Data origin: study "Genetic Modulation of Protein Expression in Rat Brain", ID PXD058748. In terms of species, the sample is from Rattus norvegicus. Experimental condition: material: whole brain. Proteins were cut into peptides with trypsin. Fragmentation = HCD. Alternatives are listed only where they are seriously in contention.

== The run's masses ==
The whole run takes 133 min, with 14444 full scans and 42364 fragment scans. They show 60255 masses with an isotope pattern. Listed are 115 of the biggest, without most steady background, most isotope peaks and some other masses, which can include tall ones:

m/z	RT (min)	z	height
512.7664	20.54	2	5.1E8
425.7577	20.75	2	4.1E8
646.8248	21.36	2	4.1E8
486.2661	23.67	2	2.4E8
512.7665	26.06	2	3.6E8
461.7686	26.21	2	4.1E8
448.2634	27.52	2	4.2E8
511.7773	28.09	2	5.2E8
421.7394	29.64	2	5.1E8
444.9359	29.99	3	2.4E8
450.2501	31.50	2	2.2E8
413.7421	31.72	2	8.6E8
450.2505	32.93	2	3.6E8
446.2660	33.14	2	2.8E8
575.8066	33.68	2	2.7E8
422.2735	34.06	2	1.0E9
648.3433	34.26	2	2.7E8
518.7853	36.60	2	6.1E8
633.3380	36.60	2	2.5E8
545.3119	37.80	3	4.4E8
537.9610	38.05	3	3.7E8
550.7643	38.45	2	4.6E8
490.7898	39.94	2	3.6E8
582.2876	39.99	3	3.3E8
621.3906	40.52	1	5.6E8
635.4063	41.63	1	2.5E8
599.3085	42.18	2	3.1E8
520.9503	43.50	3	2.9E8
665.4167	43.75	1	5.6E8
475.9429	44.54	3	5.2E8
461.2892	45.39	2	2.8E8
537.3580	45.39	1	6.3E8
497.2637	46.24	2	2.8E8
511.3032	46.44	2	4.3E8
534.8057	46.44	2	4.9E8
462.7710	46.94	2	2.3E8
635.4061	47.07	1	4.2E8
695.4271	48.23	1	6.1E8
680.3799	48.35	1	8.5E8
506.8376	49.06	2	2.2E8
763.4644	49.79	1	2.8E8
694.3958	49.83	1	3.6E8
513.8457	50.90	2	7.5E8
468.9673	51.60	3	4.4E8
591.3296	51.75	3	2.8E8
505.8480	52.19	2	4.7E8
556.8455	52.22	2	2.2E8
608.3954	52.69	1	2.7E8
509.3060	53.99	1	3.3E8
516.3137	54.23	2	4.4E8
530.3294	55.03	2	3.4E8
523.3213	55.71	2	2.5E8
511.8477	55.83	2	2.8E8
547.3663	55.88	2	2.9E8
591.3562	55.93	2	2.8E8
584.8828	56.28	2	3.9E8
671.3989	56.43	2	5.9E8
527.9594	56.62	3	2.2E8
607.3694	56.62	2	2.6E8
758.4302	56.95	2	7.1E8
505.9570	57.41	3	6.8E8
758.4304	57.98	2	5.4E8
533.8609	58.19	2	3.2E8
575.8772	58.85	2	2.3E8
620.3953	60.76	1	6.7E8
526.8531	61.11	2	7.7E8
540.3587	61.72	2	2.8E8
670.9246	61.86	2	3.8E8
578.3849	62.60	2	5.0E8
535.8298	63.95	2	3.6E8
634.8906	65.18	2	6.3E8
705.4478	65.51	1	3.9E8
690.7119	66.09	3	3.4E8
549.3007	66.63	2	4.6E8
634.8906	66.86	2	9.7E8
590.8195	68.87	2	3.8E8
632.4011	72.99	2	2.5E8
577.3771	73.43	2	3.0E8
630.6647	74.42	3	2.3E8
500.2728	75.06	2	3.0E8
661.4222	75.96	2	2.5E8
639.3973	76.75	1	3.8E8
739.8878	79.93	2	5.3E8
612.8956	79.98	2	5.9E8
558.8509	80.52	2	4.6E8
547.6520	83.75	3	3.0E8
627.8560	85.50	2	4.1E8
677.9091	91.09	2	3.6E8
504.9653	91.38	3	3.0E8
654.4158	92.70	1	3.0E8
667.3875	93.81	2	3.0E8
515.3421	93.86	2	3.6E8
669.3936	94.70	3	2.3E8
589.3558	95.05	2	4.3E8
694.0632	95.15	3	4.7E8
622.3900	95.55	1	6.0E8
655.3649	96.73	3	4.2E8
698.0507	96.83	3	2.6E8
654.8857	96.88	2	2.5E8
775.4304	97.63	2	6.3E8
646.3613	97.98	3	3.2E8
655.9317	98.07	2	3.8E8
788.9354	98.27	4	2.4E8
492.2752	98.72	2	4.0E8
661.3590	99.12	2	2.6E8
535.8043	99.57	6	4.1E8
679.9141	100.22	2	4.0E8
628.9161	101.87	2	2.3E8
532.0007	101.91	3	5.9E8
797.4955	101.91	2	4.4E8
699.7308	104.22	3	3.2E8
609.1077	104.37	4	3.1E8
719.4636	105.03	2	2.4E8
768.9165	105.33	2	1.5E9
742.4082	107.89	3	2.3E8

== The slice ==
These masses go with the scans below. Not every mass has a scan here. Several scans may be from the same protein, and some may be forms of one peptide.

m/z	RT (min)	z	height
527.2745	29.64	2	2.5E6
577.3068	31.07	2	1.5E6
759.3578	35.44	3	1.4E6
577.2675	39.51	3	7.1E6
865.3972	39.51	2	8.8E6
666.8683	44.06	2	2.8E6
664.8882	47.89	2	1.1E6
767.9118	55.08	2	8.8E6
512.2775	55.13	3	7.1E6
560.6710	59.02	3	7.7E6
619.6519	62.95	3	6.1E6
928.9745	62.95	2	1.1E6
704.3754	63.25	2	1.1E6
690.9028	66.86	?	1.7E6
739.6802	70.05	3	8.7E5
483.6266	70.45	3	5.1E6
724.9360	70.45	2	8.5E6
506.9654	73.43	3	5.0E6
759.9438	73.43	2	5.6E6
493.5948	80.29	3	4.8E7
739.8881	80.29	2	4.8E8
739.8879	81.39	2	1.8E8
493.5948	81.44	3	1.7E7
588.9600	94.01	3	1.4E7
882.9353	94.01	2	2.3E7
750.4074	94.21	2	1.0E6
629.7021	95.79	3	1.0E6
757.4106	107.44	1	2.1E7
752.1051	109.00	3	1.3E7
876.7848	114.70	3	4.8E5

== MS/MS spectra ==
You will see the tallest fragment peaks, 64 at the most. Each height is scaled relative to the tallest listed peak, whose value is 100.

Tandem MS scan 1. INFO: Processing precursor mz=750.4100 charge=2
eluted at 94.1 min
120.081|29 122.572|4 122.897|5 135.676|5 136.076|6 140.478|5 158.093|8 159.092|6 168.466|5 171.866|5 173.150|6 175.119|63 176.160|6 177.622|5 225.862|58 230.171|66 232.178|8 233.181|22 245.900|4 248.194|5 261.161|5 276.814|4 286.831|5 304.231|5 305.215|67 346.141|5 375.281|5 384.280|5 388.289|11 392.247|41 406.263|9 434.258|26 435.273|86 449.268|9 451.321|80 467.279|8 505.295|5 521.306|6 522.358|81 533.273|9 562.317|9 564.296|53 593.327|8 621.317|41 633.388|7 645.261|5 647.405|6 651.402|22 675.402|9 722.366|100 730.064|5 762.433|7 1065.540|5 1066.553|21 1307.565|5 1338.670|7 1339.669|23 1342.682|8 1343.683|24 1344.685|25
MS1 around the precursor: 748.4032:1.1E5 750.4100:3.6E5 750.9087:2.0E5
Fragment assignments: y1 (175.119), y3 (435.273), y10 (1066.553), b1 (434.258), b2 (505.295), b3 (562.317), b4 (675.402), b5 (762.433), b8 (1065.540), y1-NH3 (158.093), y4-NH3 (533.273), a1 (406.263), a4 (647.405), imm(F) (120.081), tag ion (305.215)
Peptide matches:
1. [TMTpro]-EAGISSTDFIR	firm

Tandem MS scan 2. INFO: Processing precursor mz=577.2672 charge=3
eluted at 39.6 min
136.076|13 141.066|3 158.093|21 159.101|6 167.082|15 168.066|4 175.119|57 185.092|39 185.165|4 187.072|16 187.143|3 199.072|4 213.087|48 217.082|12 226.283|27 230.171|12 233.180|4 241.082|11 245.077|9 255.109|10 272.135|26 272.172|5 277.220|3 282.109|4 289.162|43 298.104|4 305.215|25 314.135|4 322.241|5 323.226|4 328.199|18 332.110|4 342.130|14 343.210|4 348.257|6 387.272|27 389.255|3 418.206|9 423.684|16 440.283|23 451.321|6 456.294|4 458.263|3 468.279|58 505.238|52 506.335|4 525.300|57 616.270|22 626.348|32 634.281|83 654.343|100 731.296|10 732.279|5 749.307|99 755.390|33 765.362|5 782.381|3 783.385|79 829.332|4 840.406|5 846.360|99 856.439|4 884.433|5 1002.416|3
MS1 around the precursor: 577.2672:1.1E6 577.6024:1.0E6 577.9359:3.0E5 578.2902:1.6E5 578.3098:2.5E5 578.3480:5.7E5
Fragment assignments: y1 (175.119), y2 (289.162), y3 (418.206), y4 (505.238), y5 (634.281), y6 (749.307), y7 (846.360), y7^2 (423.684), b1 (468.279), b2 (525.300), b3 (654.343), b4 (783.385), b5 (884.433), y1-NH3 (158.093), y2-NH3 (272.135), y5-H2O (616.270), y6-H2O (731.296), y6-NH3 (732.279), y7-NH3 (829.332), a1 (440.283), a3 (626.348), a4 (755.390), a5 (856.439), int(PD-CO) (185.092), int(GE) (187.072), int(ES-H2O) (199.072), int(PD) (213.087), int(ES) (217.082), int(DE) (245.077), int(TPD) (314.135), int(DES) (332.110), int(PDE) (342.130), imm(Y) (136.076), tag ion (305.215)
Peptide matches:
1. [TMTpro]-YGEETPDESENR	firm

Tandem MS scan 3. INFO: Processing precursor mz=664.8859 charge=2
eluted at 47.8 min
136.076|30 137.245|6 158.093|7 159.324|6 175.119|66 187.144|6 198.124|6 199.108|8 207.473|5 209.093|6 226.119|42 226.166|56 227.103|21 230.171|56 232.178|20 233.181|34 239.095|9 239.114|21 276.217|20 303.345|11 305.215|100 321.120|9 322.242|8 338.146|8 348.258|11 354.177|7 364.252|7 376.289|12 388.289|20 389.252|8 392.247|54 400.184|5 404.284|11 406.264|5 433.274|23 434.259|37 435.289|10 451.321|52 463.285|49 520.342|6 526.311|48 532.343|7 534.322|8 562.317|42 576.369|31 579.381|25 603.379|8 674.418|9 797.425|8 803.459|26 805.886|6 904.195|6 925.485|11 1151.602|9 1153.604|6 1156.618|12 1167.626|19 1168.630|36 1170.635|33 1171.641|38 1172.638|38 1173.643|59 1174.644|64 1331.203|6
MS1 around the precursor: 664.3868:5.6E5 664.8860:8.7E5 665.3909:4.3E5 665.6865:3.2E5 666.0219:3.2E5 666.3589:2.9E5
Fragment assignments: y1 (175.119), y3 (389.252), y4 (526.311), y7 (797.425), y8 (925.485), b1 (404.284), b2 (532.343), b3 (603.379), b4 (674.418), b5 (803.459), y1-NH3 (158.093), a1 (376.289), tag ion (305.215)
Peptide matches:
1. [TMTpro]-VQAAEHTLR	firm

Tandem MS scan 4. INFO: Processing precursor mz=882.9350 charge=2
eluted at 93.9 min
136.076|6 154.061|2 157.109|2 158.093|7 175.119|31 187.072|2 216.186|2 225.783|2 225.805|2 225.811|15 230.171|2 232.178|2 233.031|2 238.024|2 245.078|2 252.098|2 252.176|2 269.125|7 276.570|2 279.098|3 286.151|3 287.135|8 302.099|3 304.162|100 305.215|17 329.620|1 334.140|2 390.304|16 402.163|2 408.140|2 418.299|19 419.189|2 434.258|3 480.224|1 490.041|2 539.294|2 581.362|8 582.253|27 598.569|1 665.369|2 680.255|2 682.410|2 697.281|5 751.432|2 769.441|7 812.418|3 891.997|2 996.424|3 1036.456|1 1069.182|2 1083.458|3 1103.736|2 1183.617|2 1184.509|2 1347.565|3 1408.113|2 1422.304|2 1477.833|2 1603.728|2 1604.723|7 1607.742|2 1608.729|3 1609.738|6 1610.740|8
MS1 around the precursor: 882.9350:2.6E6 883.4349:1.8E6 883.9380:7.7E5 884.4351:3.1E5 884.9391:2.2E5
Fragment assignments: y1 (175.119), y2 (304.162), y3 (419.189), y4 (582.253), y5 (697.281), y8 (996.424), y9 (1083.458), y10 (1184.509), y11 (1347.565), b1 (418.299), b2 (581.362), b3 (682.410), b4 (769.441), b8 (1183.617), y1-H2O (157.109), y1-NH3 (158.093), y2-H2O (286.151), y2-NH3 (287.135), y3-NH3 (402.163), y5-NH3 (680.255), b4-H2O (751.432), a1 (390.304), int(GE) (187.072), int(ED) (245.078), int(DY) (279.098), int(GED) (302.099), int(EDY) (408.140), imm(Y) (136.076), tag ion (305.215)
Peptide matches:
1. [TMTpro]-IYTSIGEDYDER	firm

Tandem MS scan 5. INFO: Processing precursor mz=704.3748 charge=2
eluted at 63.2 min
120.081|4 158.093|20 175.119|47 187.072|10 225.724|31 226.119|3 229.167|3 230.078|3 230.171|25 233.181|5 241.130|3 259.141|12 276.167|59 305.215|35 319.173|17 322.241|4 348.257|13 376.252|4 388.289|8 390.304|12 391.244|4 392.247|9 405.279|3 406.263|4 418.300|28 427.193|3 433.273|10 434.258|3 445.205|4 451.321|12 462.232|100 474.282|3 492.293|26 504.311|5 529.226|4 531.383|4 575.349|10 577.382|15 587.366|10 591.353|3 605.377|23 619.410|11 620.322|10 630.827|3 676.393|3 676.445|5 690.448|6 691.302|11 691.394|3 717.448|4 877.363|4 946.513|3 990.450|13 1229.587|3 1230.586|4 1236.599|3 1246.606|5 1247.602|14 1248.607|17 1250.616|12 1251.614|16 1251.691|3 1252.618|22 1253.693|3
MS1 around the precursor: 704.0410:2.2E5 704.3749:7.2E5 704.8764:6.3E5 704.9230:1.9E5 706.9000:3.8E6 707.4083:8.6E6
Fragment assignments: y1 (175.119), y2 (276.167), y4 (462.232), y6 (691.302), y8 (877.363), y9 (990.450), b1 (418.300), b2 (531.383), b4 (717.448), b6 (946.513), y1-NH3 (158.093), y2-NH3 (259.141), y4-NH3 (445.205), a1 (390.304), int(GE) (187.072), int(ND) (230.078), tag ion (305.215)
Peptide matches:
1. [TMTpro]-LLGENDGETR	firm

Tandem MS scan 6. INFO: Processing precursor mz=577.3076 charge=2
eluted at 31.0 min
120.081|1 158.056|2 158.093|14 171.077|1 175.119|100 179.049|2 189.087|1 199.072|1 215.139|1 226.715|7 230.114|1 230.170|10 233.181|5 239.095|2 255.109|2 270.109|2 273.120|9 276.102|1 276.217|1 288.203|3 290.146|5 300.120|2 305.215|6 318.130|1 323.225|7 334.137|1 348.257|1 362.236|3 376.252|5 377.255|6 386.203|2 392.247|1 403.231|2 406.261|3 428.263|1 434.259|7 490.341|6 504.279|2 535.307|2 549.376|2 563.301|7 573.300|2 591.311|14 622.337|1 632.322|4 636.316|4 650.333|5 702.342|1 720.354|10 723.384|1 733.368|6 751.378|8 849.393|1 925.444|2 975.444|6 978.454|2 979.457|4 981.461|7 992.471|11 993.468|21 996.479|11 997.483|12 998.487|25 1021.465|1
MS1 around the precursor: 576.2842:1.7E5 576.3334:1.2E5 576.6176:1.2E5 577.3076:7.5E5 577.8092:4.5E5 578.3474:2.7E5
Fragment assignments: y1 (175.119), y2 (290.146), y3 (403.231), y4 (504.279), y5 (591.311), y6 (720.354), b1 (434.259), b2 (563.301), b3 (650.333), b4 (751.378), y1-NH3 (158.093), y2-NH3 (273.120), y3-NH3 (386.203), y5-H2O (573.300), y6-H2O (702.342), b3-H2O (632.322), b4-H2O (733.368), a1 (406.261), a2 (535.307), a3 (622.337), a4 (723.384), int(ST-H2O) (171.077), int(ST) (189.087), int(TL) (215.139), int(EST-H2O) (300.120), int(EST) (318.130), tag ion (305.215)
Peptide matches:
1. [TMTpro]-EESTLDR	good

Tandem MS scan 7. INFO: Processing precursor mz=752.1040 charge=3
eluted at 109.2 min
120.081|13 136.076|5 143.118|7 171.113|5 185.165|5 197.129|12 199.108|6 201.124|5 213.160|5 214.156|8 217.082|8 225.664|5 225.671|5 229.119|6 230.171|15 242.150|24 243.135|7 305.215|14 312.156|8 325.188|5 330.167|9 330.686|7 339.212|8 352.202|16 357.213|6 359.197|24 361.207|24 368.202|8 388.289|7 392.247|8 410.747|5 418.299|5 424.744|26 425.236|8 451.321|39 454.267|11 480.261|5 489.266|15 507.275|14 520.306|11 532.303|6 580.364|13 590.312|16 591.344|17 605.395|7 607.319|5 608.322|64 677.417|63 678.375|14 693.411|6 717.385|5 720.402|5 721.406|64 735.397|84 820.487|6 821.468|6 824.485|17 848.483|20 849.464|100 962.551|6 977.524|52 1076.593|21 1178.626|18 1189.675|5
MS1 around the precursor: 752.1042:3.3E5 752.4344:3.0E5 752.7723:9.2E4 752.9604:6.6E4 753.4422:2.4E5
Fragment assignments: y1 (451.321), y2 (580.364), y3 (677.417), y3^2 (339.212), y4 (824.485), b1 (392.247), b2 (520.306), b3 (591.344), b4 (678.375), b5 (735.397), b6 (848.483), b7 (977.524), b8 (1076.593), b9 (1189.675), b5-H2O (717.385), a6 (820.487), imm(F) (120.081), tag ion (305.215)
Peptide matches:
1. [TMTpro]-SQASGIEVIQLFPEK[TMTpro]	firm

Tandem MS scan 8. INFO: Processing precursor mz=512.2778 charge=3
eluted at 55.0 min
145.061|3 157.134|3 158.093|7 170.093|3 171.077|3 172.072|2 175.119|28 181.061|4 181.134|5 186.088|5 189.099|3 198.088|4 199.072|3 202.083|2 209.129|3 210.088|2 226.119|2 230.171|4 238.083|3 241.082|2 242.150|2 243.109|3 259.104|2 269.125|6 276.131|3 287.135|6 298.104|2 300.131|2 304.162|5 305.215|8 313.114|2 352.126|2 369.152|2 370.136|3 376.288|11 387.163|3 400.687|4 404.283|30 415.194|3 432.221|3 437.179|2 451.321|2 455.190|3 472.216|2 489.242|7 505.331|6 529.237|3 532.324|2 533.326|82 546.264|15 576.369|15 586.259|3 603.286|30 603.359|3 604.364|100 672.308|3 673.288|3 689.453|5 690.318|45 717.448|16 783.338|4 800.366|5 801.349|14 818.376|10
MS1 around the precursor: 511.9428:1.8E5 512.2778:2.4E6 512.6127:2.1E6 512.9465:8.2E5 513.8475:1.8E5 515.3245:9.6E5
Fragment assignments: y1 (175.119), y2 (304.162), y3 (432.221), y4 (489.242), y5 (546.264), y6 (603.286), y7 (690.318), y8 (818.376), b1 (404.283), b2 (533.326), b3 (604.364), b4 (717.448), y1-NH3 (158.093), y2-NH3 (287.135), y3-NH3 (415.194), y4-NH3 (472.216), y5-NH3 (529.237), y6-NH3 (586.259), y7-H2O (672.308), y7-NH3 (673.288), y8-H2O (800.366), y8-NH3 (801.349), y8-H2O^2 (400.687), a1 (376.288), a2 (505.331), a3 (576.369), a4 (689.453), int(SG) (145.061), int(GGG) (172.072), int(GQ) (186.088), int(SGG) (202.083), int(LQ) (242.150), int(GGQ) (243.109), int(SGGG) (259.104), int(GGGQ) (300.131), tag ion (305.215)
Peptide matches:
1. [TMTpro]-VEALQSGGGQER	firm

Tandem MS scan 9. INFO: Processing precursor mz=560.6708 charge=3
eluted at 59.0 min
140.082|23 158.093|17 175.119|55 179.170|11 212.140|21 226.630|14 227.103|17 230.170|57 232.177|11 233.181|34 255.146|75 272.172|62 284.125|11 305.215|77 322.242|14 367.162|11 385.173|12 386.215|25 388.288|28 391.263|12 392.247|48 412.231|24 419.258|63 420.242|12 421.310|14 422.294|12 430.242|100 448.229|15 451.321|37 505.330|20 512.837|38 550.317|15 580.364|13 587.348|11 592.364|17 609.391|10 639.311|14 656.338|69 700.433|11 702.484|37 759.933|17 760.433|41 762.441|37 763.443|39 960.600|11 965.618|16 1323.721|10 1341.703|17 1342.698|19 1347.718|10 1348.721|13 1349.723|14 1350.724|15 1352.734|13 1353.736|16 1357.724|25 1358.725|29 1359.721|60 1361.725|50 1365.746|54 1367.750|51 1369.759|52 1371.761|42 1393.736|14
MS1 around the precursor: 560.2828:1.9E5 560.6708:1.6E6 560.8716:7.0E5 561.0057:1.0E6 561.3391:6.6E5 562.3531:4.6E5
Fragment assignments: y1 (175.119), y2 (272.172), y4 (430.242), y6 (656.338), b1 (392.247), b2 (505.330), b3 (592.364), b4^2 (512.837), y1-NH3 (158.093), y2-NH3 (255.146), y4-H2O (412.231), y6-NH3 (639.311), int(PEG) (284.125), int(PEGT) (385.173), tag ion (305.215)
Peptide matches:
1. [TMTpro]-SISK[TMTpro]PEGTPR	firm

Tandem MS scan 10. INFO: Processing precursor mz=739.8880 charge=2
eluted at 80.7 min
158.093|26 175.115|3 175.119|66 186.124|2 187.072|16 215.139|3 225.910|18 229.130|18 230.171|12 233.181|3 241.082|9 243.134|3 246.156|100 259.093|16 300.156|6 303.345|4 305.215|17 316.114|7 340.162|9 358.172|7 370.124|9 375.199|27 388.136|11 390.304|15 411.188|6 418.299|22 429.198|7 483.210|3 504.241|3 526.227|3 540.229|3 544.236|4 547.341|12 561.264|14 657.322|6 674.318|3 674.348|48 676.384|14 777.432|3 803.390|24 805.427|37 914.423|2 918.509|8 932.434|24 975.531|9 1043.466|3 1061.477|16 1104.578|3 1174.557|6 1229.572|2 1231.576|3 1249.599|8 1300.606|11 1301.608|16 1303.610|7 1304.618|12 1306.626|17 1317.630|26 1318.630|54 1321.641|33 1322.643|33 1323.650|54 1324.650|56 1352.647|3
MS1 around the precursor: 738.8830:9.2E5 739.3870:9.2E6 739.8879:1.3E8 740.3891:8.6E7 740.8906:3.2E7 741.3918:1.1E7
Fragment assignments: y1 (175.119), y2 (246.156), y3 (375.199), y4 (504.241), y5 (561.264), y6 (674.348), y7 (803.390), y8 (932.434), y9 (1061.477), b1 (418.299), b2 (547.341), b3 (676.384), b4 (805.427), b5 (918.509), b6 (975.531), b7 (1104.578), y1-NH3 (158.093), y2-NH3 (229.130), y3-NH3 (358.172), y5-NH3 (544.236), y6-NH3 (657.322), y8-H2O (914.423), y9-H2O (1043.466), a1 (390.304), a4 (777.432), int(GE) (187.072), int(EL-CO) (215.139), int(EE-H2O) (241.082), int(EL) (243.134), int(EE) (259.093), int(ELG) (300.156), int(GEE) (316.114), int(EEE-H2O) (370.124), int(EEE) (388.136), int(EELG) (429.198), tag ion (305.215)
Peptide matches:
1. [TMTpro]-IEEELGEEAR	firm

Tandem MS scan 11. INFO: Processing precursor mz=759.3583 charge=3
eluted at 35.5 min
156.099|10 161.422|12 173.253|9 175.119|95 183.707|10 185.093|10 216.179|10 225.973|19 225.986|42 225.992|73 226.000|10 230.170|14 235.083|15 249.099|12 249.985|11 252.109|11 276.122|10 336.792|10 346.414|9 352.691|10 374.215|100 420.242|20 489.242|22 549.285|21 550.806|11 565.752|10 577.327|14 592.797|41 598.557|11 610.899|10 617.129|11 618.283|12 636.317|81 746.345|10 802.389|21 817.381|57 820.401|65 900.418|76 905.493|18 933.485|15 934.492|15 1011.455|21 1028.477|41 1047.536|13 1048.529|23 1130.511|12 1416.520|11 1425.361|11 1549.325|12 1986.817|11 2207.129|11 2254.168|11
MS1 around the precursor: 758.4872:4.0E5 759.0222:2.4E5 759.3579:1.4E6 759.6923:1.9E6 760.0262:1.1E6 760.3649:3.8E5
Fragment assignments: y1 (175.119), y3 (374.215), y4 (489.242), y5 (618.283), y6 (746.345), y7 (817.381), b1 (420.242), b2 (549.285), b3 (636.317), b5 (820.401), b6 (933.485), b7 (1047.536), b8^2 (592.797), y8-CH4SO (900.418), y9-CH4SO (1028.477), b5-H2O (802.389), a6 (905.493), int(SP) (185.093), int(NH) (252.109), b6 13C (934.492)
Peptide matches:
1. [TMTpro]-DESPSINHQM[Oxidation]AQEDAQR	firm

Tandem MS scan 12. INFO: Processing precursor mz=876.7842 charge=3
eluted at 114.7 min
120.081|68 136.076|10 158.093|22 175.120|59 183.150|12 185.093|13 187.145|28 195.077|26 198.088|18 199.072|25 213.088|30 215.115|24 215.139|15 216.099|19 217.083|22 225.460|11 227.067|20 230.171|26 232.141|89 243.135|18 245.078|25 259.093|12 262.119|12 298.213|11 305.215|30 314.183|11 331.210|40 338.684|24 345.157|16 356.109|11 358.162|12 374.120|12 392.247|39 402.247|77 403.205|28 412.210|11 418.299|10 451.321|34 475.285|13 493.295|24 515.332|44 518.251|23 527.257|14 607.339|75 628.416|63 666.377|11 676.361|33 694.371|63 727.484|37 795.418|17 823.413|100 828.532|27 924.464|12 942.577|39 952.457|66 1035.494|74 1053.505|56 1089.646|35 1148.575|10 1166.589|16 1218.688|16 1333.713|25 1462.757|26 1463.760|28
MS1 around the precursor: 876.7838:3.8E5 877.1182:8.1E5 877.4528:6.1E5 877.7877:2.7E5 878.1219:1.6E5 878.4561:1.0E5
Fragment assignments: y1 (175.120), y2 (232.141), y3 (331.210), y4 (402.247), y5 (515.332), y6 (628.416), y7 (727.484), y8 (828.532), y9 (942.577), y10 (1089.646), y11 (1218.688), y12 (1333.713), y13 (1462.757), b1 (392.247), b2 (493.295), b3 (607.339), b4 (694.371), b5 (823.413), b6 (952.457), b7 (1053.505), b8 (1166.589), y1-NH3 (158.093), y2-NH3 (215.115), y3-NH3 (314.183), b2-H2O (475.285), b4-H2O (676.361), b7-H2O (1035.494), b8-H2O (1148.575), a4 (666.377), a5 (795.418), a6 (924.464), int(TI-CO) (187.145), int(TN-H2O) (198.088), int(SE-H2O) (199.072), int(TI) (215.139), int(TN) (216.099), int(SE) (217.083), int(ED-H2O) (227.067), int(IE) (243.135), int(ED) (245.078), int(EE) (259.093), int(FN) (262.119), int(LLA) (298.213), int(EDE-H2O) (356.109), int(IED) (358.162), int(EDE) (374.120), imm(F) (120.081), tag ion (305.215), y13 13C (1463.760)
Peptide matches:
1. [TMTpro]-STNSEETIEDEFNTVLLAVGR	firm

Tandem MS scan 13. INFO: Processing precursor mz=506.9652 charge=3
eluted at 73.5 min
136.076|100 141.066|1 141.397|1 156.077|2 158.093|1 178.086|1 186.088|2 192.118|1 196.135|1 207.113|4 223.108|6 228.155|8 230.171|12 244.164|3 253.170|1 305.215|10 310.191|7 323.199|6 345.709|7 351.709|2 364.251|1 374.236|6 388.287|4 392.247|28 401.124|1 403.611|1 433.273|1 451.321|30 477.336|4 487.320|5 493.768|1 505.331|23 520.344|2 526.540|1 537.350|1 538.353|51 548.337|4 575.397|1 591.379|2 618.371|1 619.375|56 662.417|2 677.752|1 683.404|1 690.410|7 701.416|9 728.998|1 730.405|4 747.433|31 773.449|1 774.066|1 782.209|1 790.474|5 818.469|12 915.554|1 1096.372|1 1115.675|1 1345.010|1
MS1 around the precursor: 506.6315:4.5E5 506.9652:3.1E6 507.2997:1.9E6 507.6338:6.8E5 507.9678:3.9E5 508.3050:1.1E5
Fragment assignments: y1 (451.321), y2 (538.353), y3 (701.416), b1 (392.247), b2 (505.331), b3 (619.375), b4 (690.410), b5 (747.433), b6 (818.469), y2-H2O (520.344), y3-H2O (683.404), b2-H2O (487.320), b5-NH3 (730.405), a1 (364.251), a2 (477.336), a3 (591.379), a4 (662.417), a6 (790.474), int(NA-CO) (158.093), int(NA) (186.088), imm(Y) (136.076), tag ion (305.215)
Peptide matches:
1. [TMTpro]-SLNAGAYSK[TMTpro]	firm

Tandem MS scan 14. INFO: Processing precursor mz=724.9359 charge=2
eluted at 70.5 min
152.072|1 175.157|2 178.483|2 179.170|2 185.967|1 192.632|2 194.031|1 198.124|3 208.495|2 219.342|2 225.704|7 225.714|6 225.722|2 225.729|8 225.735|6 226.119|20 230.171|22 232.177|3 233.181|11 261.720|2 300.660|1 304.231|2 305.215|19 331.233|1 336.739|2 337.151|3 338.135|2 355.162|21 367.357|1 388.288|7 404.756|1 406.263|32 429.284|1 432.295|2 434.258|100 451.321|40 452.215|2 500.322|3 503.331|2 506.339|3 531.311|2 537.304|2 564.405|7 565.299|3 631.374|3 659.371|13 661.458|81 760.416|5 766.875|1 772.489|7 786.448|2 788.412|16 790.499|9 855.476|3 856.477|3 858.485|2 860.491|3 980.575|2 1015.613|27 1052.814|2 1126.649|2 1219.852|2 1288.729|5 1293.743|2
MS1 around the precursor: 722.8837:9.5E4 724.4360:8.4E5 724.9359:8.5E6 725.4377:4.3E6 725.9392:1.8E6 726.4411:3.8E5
Fragment assignments: y1 (451.321), y2 (564.405), y3 (661.458), y4 (790.499), y6 (1015.613), b1 (434.258), b2 (531.311), b3 (659.371), b4 (788.412), y4-H2O (772.489), a1 (406.263), a3 (631.374), a4 (760.416), int(PQ-CO) (198.124), int(PQ) (226.119), int(PQE-H2O) (337.151), int(PQE) (355.162), int(PQEP) (452.215), int(PQEPL) (565.299), tag ion (305.215)
Peptide matches:
1. [TMTpro]-EPQEPLK[TMTpro]	firm

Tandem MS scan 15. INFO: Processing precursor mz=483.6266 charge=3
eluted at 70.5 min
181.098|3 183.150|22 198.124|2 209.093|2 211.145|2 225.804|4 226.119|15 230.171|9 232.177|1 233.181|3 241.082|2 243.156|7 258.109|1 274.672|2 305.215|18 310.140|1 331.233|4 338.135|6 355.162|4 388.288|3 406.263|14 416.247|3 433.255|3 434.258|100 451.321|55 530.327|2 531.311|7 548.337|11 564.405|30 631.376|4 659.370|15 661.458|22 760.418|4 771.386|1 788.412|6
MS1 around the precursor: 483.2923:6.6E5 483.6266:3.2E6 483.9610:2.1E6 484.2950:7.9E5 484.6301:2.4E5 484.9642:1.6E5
The same neutral mass as scan 14, in a different charge state and at about the same time. Recurring here: scan 14's b1, b2, b3, b4, y1, y2 and y3.
Fragment assignments: y1 (451.321), y2 (564.405), y3 (661.458), y3^2 (331.233), b1 (434.258), b2 (531.311), b3 (659.370), b4 (788.412), b4-NH3 (771.386), a1 (406.263), a3 (631.376), a4 (760.418), int(PL-CO) (183.150), int(PQ-CO) (198.124), int(PL) (211.145), int(PQ) (226.119), int(QE) (258.109), int(PQE) (355.162), tag ion (305.215)
Peptide matches:
1. [TMTpro]-EPQEPLK[TMTpro]	firm

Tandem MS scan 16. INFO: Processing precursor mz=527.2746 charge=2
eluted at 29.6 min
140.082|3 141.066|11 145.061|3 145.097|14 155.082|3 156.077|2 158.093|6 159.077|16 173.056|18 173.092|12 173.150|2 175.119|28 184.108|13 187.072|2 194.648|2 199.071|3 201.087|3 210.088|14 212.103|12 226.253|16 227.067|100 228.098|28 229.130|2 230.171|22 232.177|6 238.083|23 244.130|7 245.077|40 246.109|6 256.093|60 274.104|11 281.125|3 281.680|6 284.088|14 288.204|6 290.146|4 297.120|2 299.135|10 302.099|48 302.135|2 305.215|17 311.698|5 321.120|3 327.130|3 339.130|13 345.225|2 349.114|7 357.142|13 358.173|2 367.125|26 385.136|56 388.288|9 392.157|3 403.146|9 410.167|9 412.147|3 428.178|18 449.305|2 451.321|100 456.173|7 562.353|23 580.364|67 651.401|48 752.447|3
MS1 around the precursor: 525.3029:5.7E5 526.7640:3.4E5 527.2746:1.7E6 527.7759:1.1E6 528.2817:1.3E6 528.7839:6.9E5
Fragment assignments: y1 (451.321), y2 (580.364), y3 (651.401), y4 (752.447), b2 (245.077), b3 (302.099), b4 (403.146), y2-H2O (562.353), b2-H2O (227.067), b3-H2O (284.088), b4-H2O (385.136), b5-H2O (456.173), a3 (274.104), int(GT-H2O) (141.066), int(DG-CO) (145.061), int(TA-CO) (145.097), int(TA-H2O) (155.082), int(GT) (159.077), int(DG) (173.056), int(TA) (173.092), int(AE) (201.087), int(TAE) (302.135), tag ion (305.215)
Peptide matches:
1. [Acetyl]-SDGTAEK[TMTpro]	firm

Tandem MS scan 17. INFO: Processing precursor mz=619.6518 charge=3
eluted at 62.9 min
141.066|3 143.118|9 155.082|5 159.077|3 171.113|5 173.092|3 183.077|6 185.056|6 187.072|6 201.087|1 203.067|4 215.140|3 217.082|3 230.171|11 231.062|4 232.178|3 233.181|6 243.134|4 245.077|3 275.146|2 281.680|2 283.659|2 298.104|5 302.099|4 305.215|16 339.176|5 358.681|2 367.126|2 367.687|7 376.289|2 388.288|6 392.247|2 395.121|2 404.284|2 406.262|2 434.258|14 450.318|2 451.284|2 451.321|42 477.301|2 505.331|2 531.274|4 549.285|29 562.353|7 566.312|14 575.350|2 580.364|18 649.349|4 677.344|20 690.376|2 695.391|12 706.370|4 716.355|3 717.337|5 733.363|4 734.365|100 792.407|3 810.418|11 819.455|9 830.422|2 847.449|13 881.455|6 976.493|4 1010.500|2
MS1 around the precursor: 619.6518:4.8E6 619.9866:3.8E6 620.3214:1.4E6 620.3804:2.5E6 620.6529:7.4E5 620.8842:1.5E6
Fragment assignments: y1 (451.321), y2 (580.364), y3 (695.391), y4 (810.418), y5 (881.455), y6 (1010.500), b1 (434.258), b2 (549.285), b3 (677.344), b4 (734.365), b5 (847.449), b6 (976.493), y2-H2O (562.353), y2-H2O^2 (281.680), y4-H2O (792.407), b2-H2O (531.274), b4-H2O (716.355), b4-NH3 (717.337), b5-NH3 (830.422), a1 (406.262), a3 (649.349), a4 (706.370), a5 (819.455), int(GL-CO) (143.118), int(AD-CO) (159.077), int(GL) (171.113), int(EA-CO) (173.092), int(EA-H2O) (183.077), int(AD) (187.072), int(EA) (201.087), int(DD-CO) (203.067), int(LE-CO) (215.140), int(DE-CO) (217.082), int(DD) (231.062), int(LE) (243.134), int(DE) (245.077), int(ADD) (302.099), tag ion (305.215)
Peptide matches:
1. [TMTpro]-EDQGLEADDEK[TMTpro]	firm

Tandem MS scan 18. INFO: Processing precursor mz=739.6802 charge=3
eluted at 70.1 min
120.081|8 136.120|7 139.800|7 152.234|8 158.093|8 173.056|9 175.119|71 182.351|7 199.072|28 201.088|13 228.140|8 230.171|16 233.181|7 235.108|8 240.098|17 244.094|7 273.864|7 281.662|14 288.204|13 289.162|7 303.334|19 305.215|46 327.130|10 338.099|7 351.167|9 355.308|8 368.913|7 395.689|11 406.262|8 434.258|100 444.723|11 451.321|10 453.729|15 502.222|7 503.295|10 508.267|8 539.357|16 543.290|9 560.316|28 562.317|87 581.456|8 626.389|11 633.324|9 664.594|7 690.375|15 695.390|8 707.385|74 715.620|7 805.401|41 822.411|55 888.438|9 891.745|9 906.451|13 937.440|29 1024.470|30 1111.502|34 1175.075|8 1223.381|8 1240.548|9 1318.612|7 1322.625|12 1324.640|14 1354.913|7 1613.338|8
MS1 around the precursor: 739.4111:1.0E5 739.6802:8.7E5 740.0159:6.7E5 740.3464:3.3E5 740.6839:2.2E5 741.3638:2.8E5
Fragment assignments: y1 (175.119), y2 (288.204), y4 (503.295), y5 (560.316), y6 (707.385), y7 (822.411), y8 (937.440), y9 (1024.470), y10 (1111.502), y11 (1240.548), b1 (434.258), b2 (562.317), b3 (690.375), b4 (805.401), b5 (906.451), y1-NH3 (158.093), y5-NH3 (543.290), b5-H2O (888.438), a1 (406.262), int(AE) (201.088), int(QD) (244.094), imm(F) (120.081), tag ion (305.215)
Peptide matches:
1. [TMTpro]-EQQDTAESSDDFGSQLR	firm

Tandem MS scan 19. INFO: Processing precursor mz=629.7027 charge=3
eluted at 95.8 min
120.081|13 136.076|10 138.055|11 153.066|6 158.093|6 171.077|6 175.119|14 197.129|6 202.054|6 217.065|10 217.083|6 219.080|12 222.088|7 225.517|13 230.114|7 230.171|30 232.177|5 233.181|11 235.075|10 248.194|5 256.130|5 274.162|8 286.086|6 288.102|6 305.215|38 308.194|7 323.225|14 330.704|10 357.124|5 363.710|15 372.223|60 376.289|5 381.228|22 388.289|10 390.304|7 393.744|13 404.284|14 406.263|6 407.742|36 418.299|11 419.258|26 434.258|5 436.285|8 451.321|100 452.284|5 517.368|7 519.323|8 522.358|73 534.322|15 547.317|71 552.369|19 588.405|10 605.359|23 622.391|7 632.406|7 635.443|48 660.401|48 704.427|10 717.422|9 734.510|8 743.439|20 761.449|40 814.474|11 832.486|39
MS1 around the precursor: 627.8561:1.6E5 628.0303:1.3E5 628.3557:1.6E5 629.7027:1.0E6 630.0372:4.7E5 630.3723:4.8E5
Fragment assignments: y1 (451.321), y2 (522.358), y3 (635.443), y4 (734.510), b1 (419.258), b2 (547.317), b3 (660.401), b4 (761.449), b5 (832.486), b4-H2O (743.439), b5-H2O (814.474), a2 (519.323), a3 (632.406), int(M[Oxidation]S-H2O) (217.065), int(AM[Oxidation]) (219.080), int(M[Oxidation]S) (235.075), tag ion (305.215)
Peptide matches:
1. [TMTpro]-NQLTAM[Oxidation]SSVLAK[TMTpro]	firm

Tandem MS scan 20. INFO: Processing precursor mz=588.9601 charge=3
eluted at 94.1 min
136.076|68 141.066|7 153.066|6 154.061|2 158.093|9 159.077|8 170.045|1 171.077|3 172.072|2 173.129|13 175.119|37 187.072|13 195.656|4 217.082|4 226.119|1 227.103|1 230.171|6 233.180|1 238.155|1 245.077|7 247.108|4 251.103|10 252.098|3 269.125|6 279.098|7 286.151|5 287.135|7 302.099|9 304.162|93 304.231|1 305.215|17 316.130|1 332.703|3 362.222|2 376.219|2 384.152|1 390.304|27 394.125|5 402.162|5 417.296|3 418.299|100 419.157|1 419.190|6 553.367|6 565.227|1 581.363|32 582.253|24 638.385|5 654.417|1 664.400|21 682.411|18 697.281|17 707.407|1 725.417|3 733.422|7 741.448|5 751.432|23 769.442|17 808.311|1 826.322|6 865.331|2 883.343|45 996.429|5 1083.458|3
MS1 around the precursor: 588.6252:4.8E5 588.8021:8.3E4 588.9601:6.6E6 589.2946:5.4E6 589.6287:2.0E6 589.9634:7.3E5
The same neutral mass as scan 4, at another charge and at about the same time. Recurring here: scan 4's b4, y1, y2, y3, y4, y5, y8 and y9.
Fragment assignments: y1 (175.119), y2 (304.162), y3 (419.190), y4 (582.253), y5 (697.281), y6 (826.322), y7 (883.343), y8 (996.429), y9 (1083.458), b1 (418.299), b2 (581.363), b3 (682.411), b4 (769.442), y1-NH3 (158.093), y2-H2O (286.151), y2-NH3 (287.135), y3-NH3 (402.162), y4-NH3 (565.227), y6-H2O (808.311), y7-H2O (865.331), b3-H2O (664.400), b4-H2O (751.432), a1 (390.304), a2 (553.367), a3 (654.417), a4 (741.448), int(GE-CO) (159.077), int(GE) (187.072), int(ED-CO) (217.082), int(ED) (245.077), int(DY-CO) (251.103), int(DY) (279.098), int(GED) (302.099), int(DYD) (394.125), imm(Y) (136.076), tag ion (305.215)
Peptide matches:
1. [TMTpro]-IYTSIGEDYDER	firm

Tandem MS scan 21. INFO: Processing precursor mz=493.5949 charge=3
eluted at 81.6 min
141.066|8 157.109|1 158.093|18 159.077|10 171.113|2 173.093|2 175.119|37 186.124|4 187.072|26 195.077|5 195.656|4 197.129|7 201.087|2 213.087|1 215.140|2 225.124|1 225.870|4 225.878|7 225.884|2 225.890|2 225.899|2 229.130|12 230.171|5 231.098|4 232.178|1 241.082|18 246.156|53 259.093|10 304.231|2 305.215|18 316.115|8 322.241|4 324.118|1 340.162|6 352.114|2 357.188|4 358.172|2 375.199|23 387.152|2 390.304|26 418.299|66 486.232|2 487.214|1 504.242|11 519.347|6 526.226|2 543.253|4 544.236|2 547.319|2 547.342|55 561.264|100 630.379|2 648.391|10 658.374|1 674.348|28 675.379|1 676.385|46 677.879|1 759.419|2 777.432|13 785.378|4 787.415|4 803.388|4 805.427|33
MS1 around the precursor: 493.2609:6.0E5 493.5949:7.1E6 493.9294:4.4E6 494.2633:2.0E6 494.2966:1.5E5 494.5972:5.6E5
Same neutral mass as scan 10, at another charge. Shared peaks include scan 10's b4, y1, y2, y3, y4, y5, y6 and y7.
Fragment assignments: y1 (175.119), y2 (246.156), y3 (375.199), y4 (504.242), y5 (561.264), y6 (674.348), y7 (803.388), b1 (418.299), b2 (547.342), b3 (676.385), b4 (805.427), y1-H2O (157.109), y1-NH3 (158.093), y2-NH3 (229.130), y3-H2O (357.188), y3-NH3 (358.172), y4-H2O (486.232), y4-NH3 (487.214), y5-H2O (543.253), y5-NH3 (544.236), y7-H2O (785.378), b3-H2O (658.374), b4-H2O (787.415), a1 (390.304), a2 (519.347), a3 (648.391), a4 (777.432), int(GE-CO) (159.077), int(LG) (171.113), int(EA-CO) (173.093), int(GE) (187.072), int(EA) (201.087), int(EE-CO) (231.098), int(EE-H2O) (241.082), int(EE) (259.093), int(GEE) (316.115), int(GEEA) (387.152), tag ion (305.215)
Peptide matches:
1. [TMTpro]-IEEELGEEAR	firm

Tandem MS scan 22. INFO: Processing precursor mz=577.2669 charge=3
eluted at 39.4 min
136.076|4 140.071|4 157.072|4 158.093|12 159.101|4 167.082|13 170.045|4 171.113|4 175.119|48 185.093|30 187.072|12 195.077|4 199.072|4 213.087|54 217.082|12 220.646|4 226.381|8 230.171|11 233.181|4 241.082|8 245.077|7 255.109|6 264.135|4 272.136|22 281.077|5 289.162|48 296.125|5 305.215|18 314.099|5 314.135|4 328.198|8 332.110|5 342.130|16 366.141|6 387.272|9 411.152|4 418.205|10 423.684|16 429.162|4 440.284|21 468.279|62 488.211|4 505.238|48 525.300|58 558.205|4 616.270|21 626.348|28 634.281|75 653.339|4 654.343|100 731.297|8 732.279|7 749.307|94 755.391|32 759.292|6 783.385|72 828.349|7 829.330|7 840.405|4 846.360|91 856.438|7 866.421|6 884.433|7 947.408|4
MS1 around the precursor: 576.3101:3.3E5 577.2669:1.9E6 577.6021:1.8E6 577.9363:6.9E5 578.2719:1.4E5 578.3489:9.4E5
Same precursor as scan 2 and at about the same time. The peaks in common include that scan's y1, y2, y3, y4, y5, y6, y7 and y7^2.
Fragment assignments: y1 (175.119), y2 (289.162), y3 (418.205), y4 (505.238), y5 (634.281), y6 (749.307), y7 (846.360), y7^2 (423.684), y8 (947.408), b1 (468.279), b2 (525.300), b3 (654.343), b4 (783.385), b5 (884.433), y1-NH3 (158.093), y2-NH3 (272.136), y4-NH3 (488.211), y5-H2O (616.270), y6-H2O (731.297), y6-NH3 (732.279), y7-H2O (828.349), y7-NH3 (829.330), b5-H2O (866.421), a1 (440.284), a3 (626.348), a4 (755.391), a5 (856.438), int(PD-CO) (185.093), int(GE) (187.072), int(ES-H2O) (199.072), int(PD) (213.087), int(ES) (217.082), int(DE) (245.077), int(TPD-H2O) (296.125), int(DES-H2O) (314.099), int(TPD) (314.135), int(DES) (332.110), int(PDE) (342.130), int(PDES) (429.162), int(PDESE) (558.205), imm(Y) (136.076), tag ion (305.215)
Peptide matches:
1. [TMTpro]-YGEETPDESENR	firm

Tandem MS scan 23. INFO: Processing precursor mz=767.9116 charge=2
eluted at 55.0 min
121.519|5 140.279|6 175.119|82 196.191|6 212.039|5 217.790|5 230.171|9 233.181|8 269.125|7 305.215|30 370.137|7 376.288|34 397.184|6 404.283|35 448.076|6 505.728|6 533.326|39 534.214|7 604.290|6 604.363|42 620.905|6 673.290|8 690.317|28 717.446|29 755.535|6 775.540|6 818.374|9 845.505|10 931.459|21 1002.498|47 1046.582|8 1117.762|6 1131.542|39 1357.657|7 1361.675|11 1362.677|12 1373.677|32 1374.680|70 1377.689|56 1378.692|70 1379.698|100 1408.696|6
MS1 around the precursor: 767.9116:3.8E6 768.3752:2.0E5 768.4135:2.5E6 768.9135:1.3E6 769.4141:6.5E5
Same neutral mass as scan 8, in a different charge state and at about the same time. Recurring here: scan 8's b1, b2, b3, b4, y1, y7 and y8.
Fragment assignments: y1 (175.119), y7 (690.317), y8 (818.374), y9 (931.459), y10 (1002.498), y11 (1131.542), b1 (404.283), b2 (533.326), b3 (604.363), b4 (717.446), b5 (845.505), b8 (1046.582), y7-NH3 (673.290), a1 (376.288), tag ion (305.215)
Peptide matches:
1. [TMTpro]-VEALQSGGGQER	firm

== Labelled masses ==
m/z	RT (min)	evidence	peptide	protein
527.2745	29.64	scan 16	[Acetyl]-SDGTAEK[TMTpro]	Wnk1
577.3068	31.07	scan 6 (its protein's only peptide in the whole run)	[TMTpro]-EESTLDR	Tatdn2 (rests on one peptide)
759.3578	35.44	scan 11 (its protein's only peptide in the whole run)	[TMTpro]-DESPSINHQM[Oxidation]AQEDAQR	Anxa7 (rests on one peptide)
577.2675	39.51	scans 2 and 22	[TMTpro]-YGEETPDESENR	Sparcl1
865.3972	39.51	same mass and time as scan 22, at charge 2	[TMTpro]-YGEETPDESENR	Sparcl1
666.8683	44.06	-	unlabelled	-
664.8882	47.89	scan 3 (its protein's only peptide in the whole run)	[TMTpro]-VQAAEHTLR	Uba5 (rests on one peptide)
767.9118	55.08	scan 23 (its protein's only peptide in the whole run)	[TMTpro]-VEALQSGGGQER	Nfs1 (rests on one peptide)
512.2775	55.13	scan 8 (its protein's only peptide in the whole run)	[TMTpro]-VEALQSGGGQER	Nfs1 (rests on one peptide)
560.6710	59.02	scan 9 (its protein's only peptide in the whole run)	[TMTpro]-SISK[TMTpro]PEGTPR	Igg-2a (rests on one peptide)
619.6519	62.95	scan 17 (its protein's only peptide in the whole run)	[TMTpro]-EDQGLEADDEK[TMTpro]	Rabgap1l (rests on one peptide)
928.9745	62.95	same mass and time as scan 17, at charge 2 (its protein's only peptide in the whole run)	[TMTpro]-EDQGLEADDEK[TMTpro]	Rabgap1l (rests on one peptide)
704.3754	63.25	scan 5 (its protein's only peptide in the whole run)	[TMTpro]-LLGENDGETR	Herc2 (rests on one peptide)
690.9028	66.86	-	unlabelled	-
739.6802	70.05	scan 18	[TMTpro]-EQQDTAESSDDFGSQLR	Bsn
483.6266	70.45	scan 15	[TMTpro]-EPQEPLK[TMTpro]	Bsn
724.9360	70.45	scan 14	[TMTpro]-EPQEPLK[TMTpro]	Bsn
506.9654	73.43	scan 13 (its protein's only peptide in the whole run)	[TMTpro]-SLNAGAYSK[TMTpro]	Ppt1 (rests on one peptide)
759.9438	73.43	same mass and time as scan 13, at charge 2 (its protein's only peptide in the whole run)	[TMTpro]-SLNAGAYSK[TMTpro]	Ppt1 (rests on one peptide)
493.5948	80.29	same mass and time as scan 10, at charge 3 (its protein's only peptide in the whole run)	[TMTpro]-IEEELGEEAR	Eno2 (rests on one peptide)
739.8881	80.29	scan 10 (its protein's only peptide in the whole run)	[TMTpro]-IEEELGEEAR	Eno2 (rests on one peptide)
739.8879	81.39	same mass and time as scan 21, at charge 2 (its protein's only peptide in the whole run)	[TMTpro]-IEEELGEEAR	Eno2 (rests on one peptide)
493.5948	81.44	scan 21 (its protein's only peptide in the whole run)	[TMTpro]-IEEELGEEAR	Eno2 (rests on one peptide)
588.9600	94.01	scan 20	[TMTpro]-IYTSIGEDYDER	Phb1
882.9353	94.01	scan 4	[TMTpro]-IYTSIGEDYDER	Phb1
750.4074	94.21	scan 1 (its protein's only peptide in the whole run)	[TMTpro]-EAGISSTDFIR	Mars2 (rests on one peptide)
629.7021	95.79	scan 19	[TMTpro]-NQLTAM[Oxidation]SSVLAK[TMTpro]	Eif3a
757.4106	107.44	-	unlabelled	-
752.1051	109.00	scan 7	[TMTpro]-SQASGIEVIQLFPEK[TMTpro]	Aifm1
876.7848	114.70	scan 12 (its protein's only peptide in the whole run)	[TMTpro]-STNSEETIEDEFNTVLLAVGR	Txnrd1 (rests on one peptide)

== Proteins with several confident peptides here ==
- Scans 14, 15 and 18: 2 peptides of Protein bassoon (Bsn, O88778). These scans cover residues 792-808 and 1345-1351 of its 3938 residues.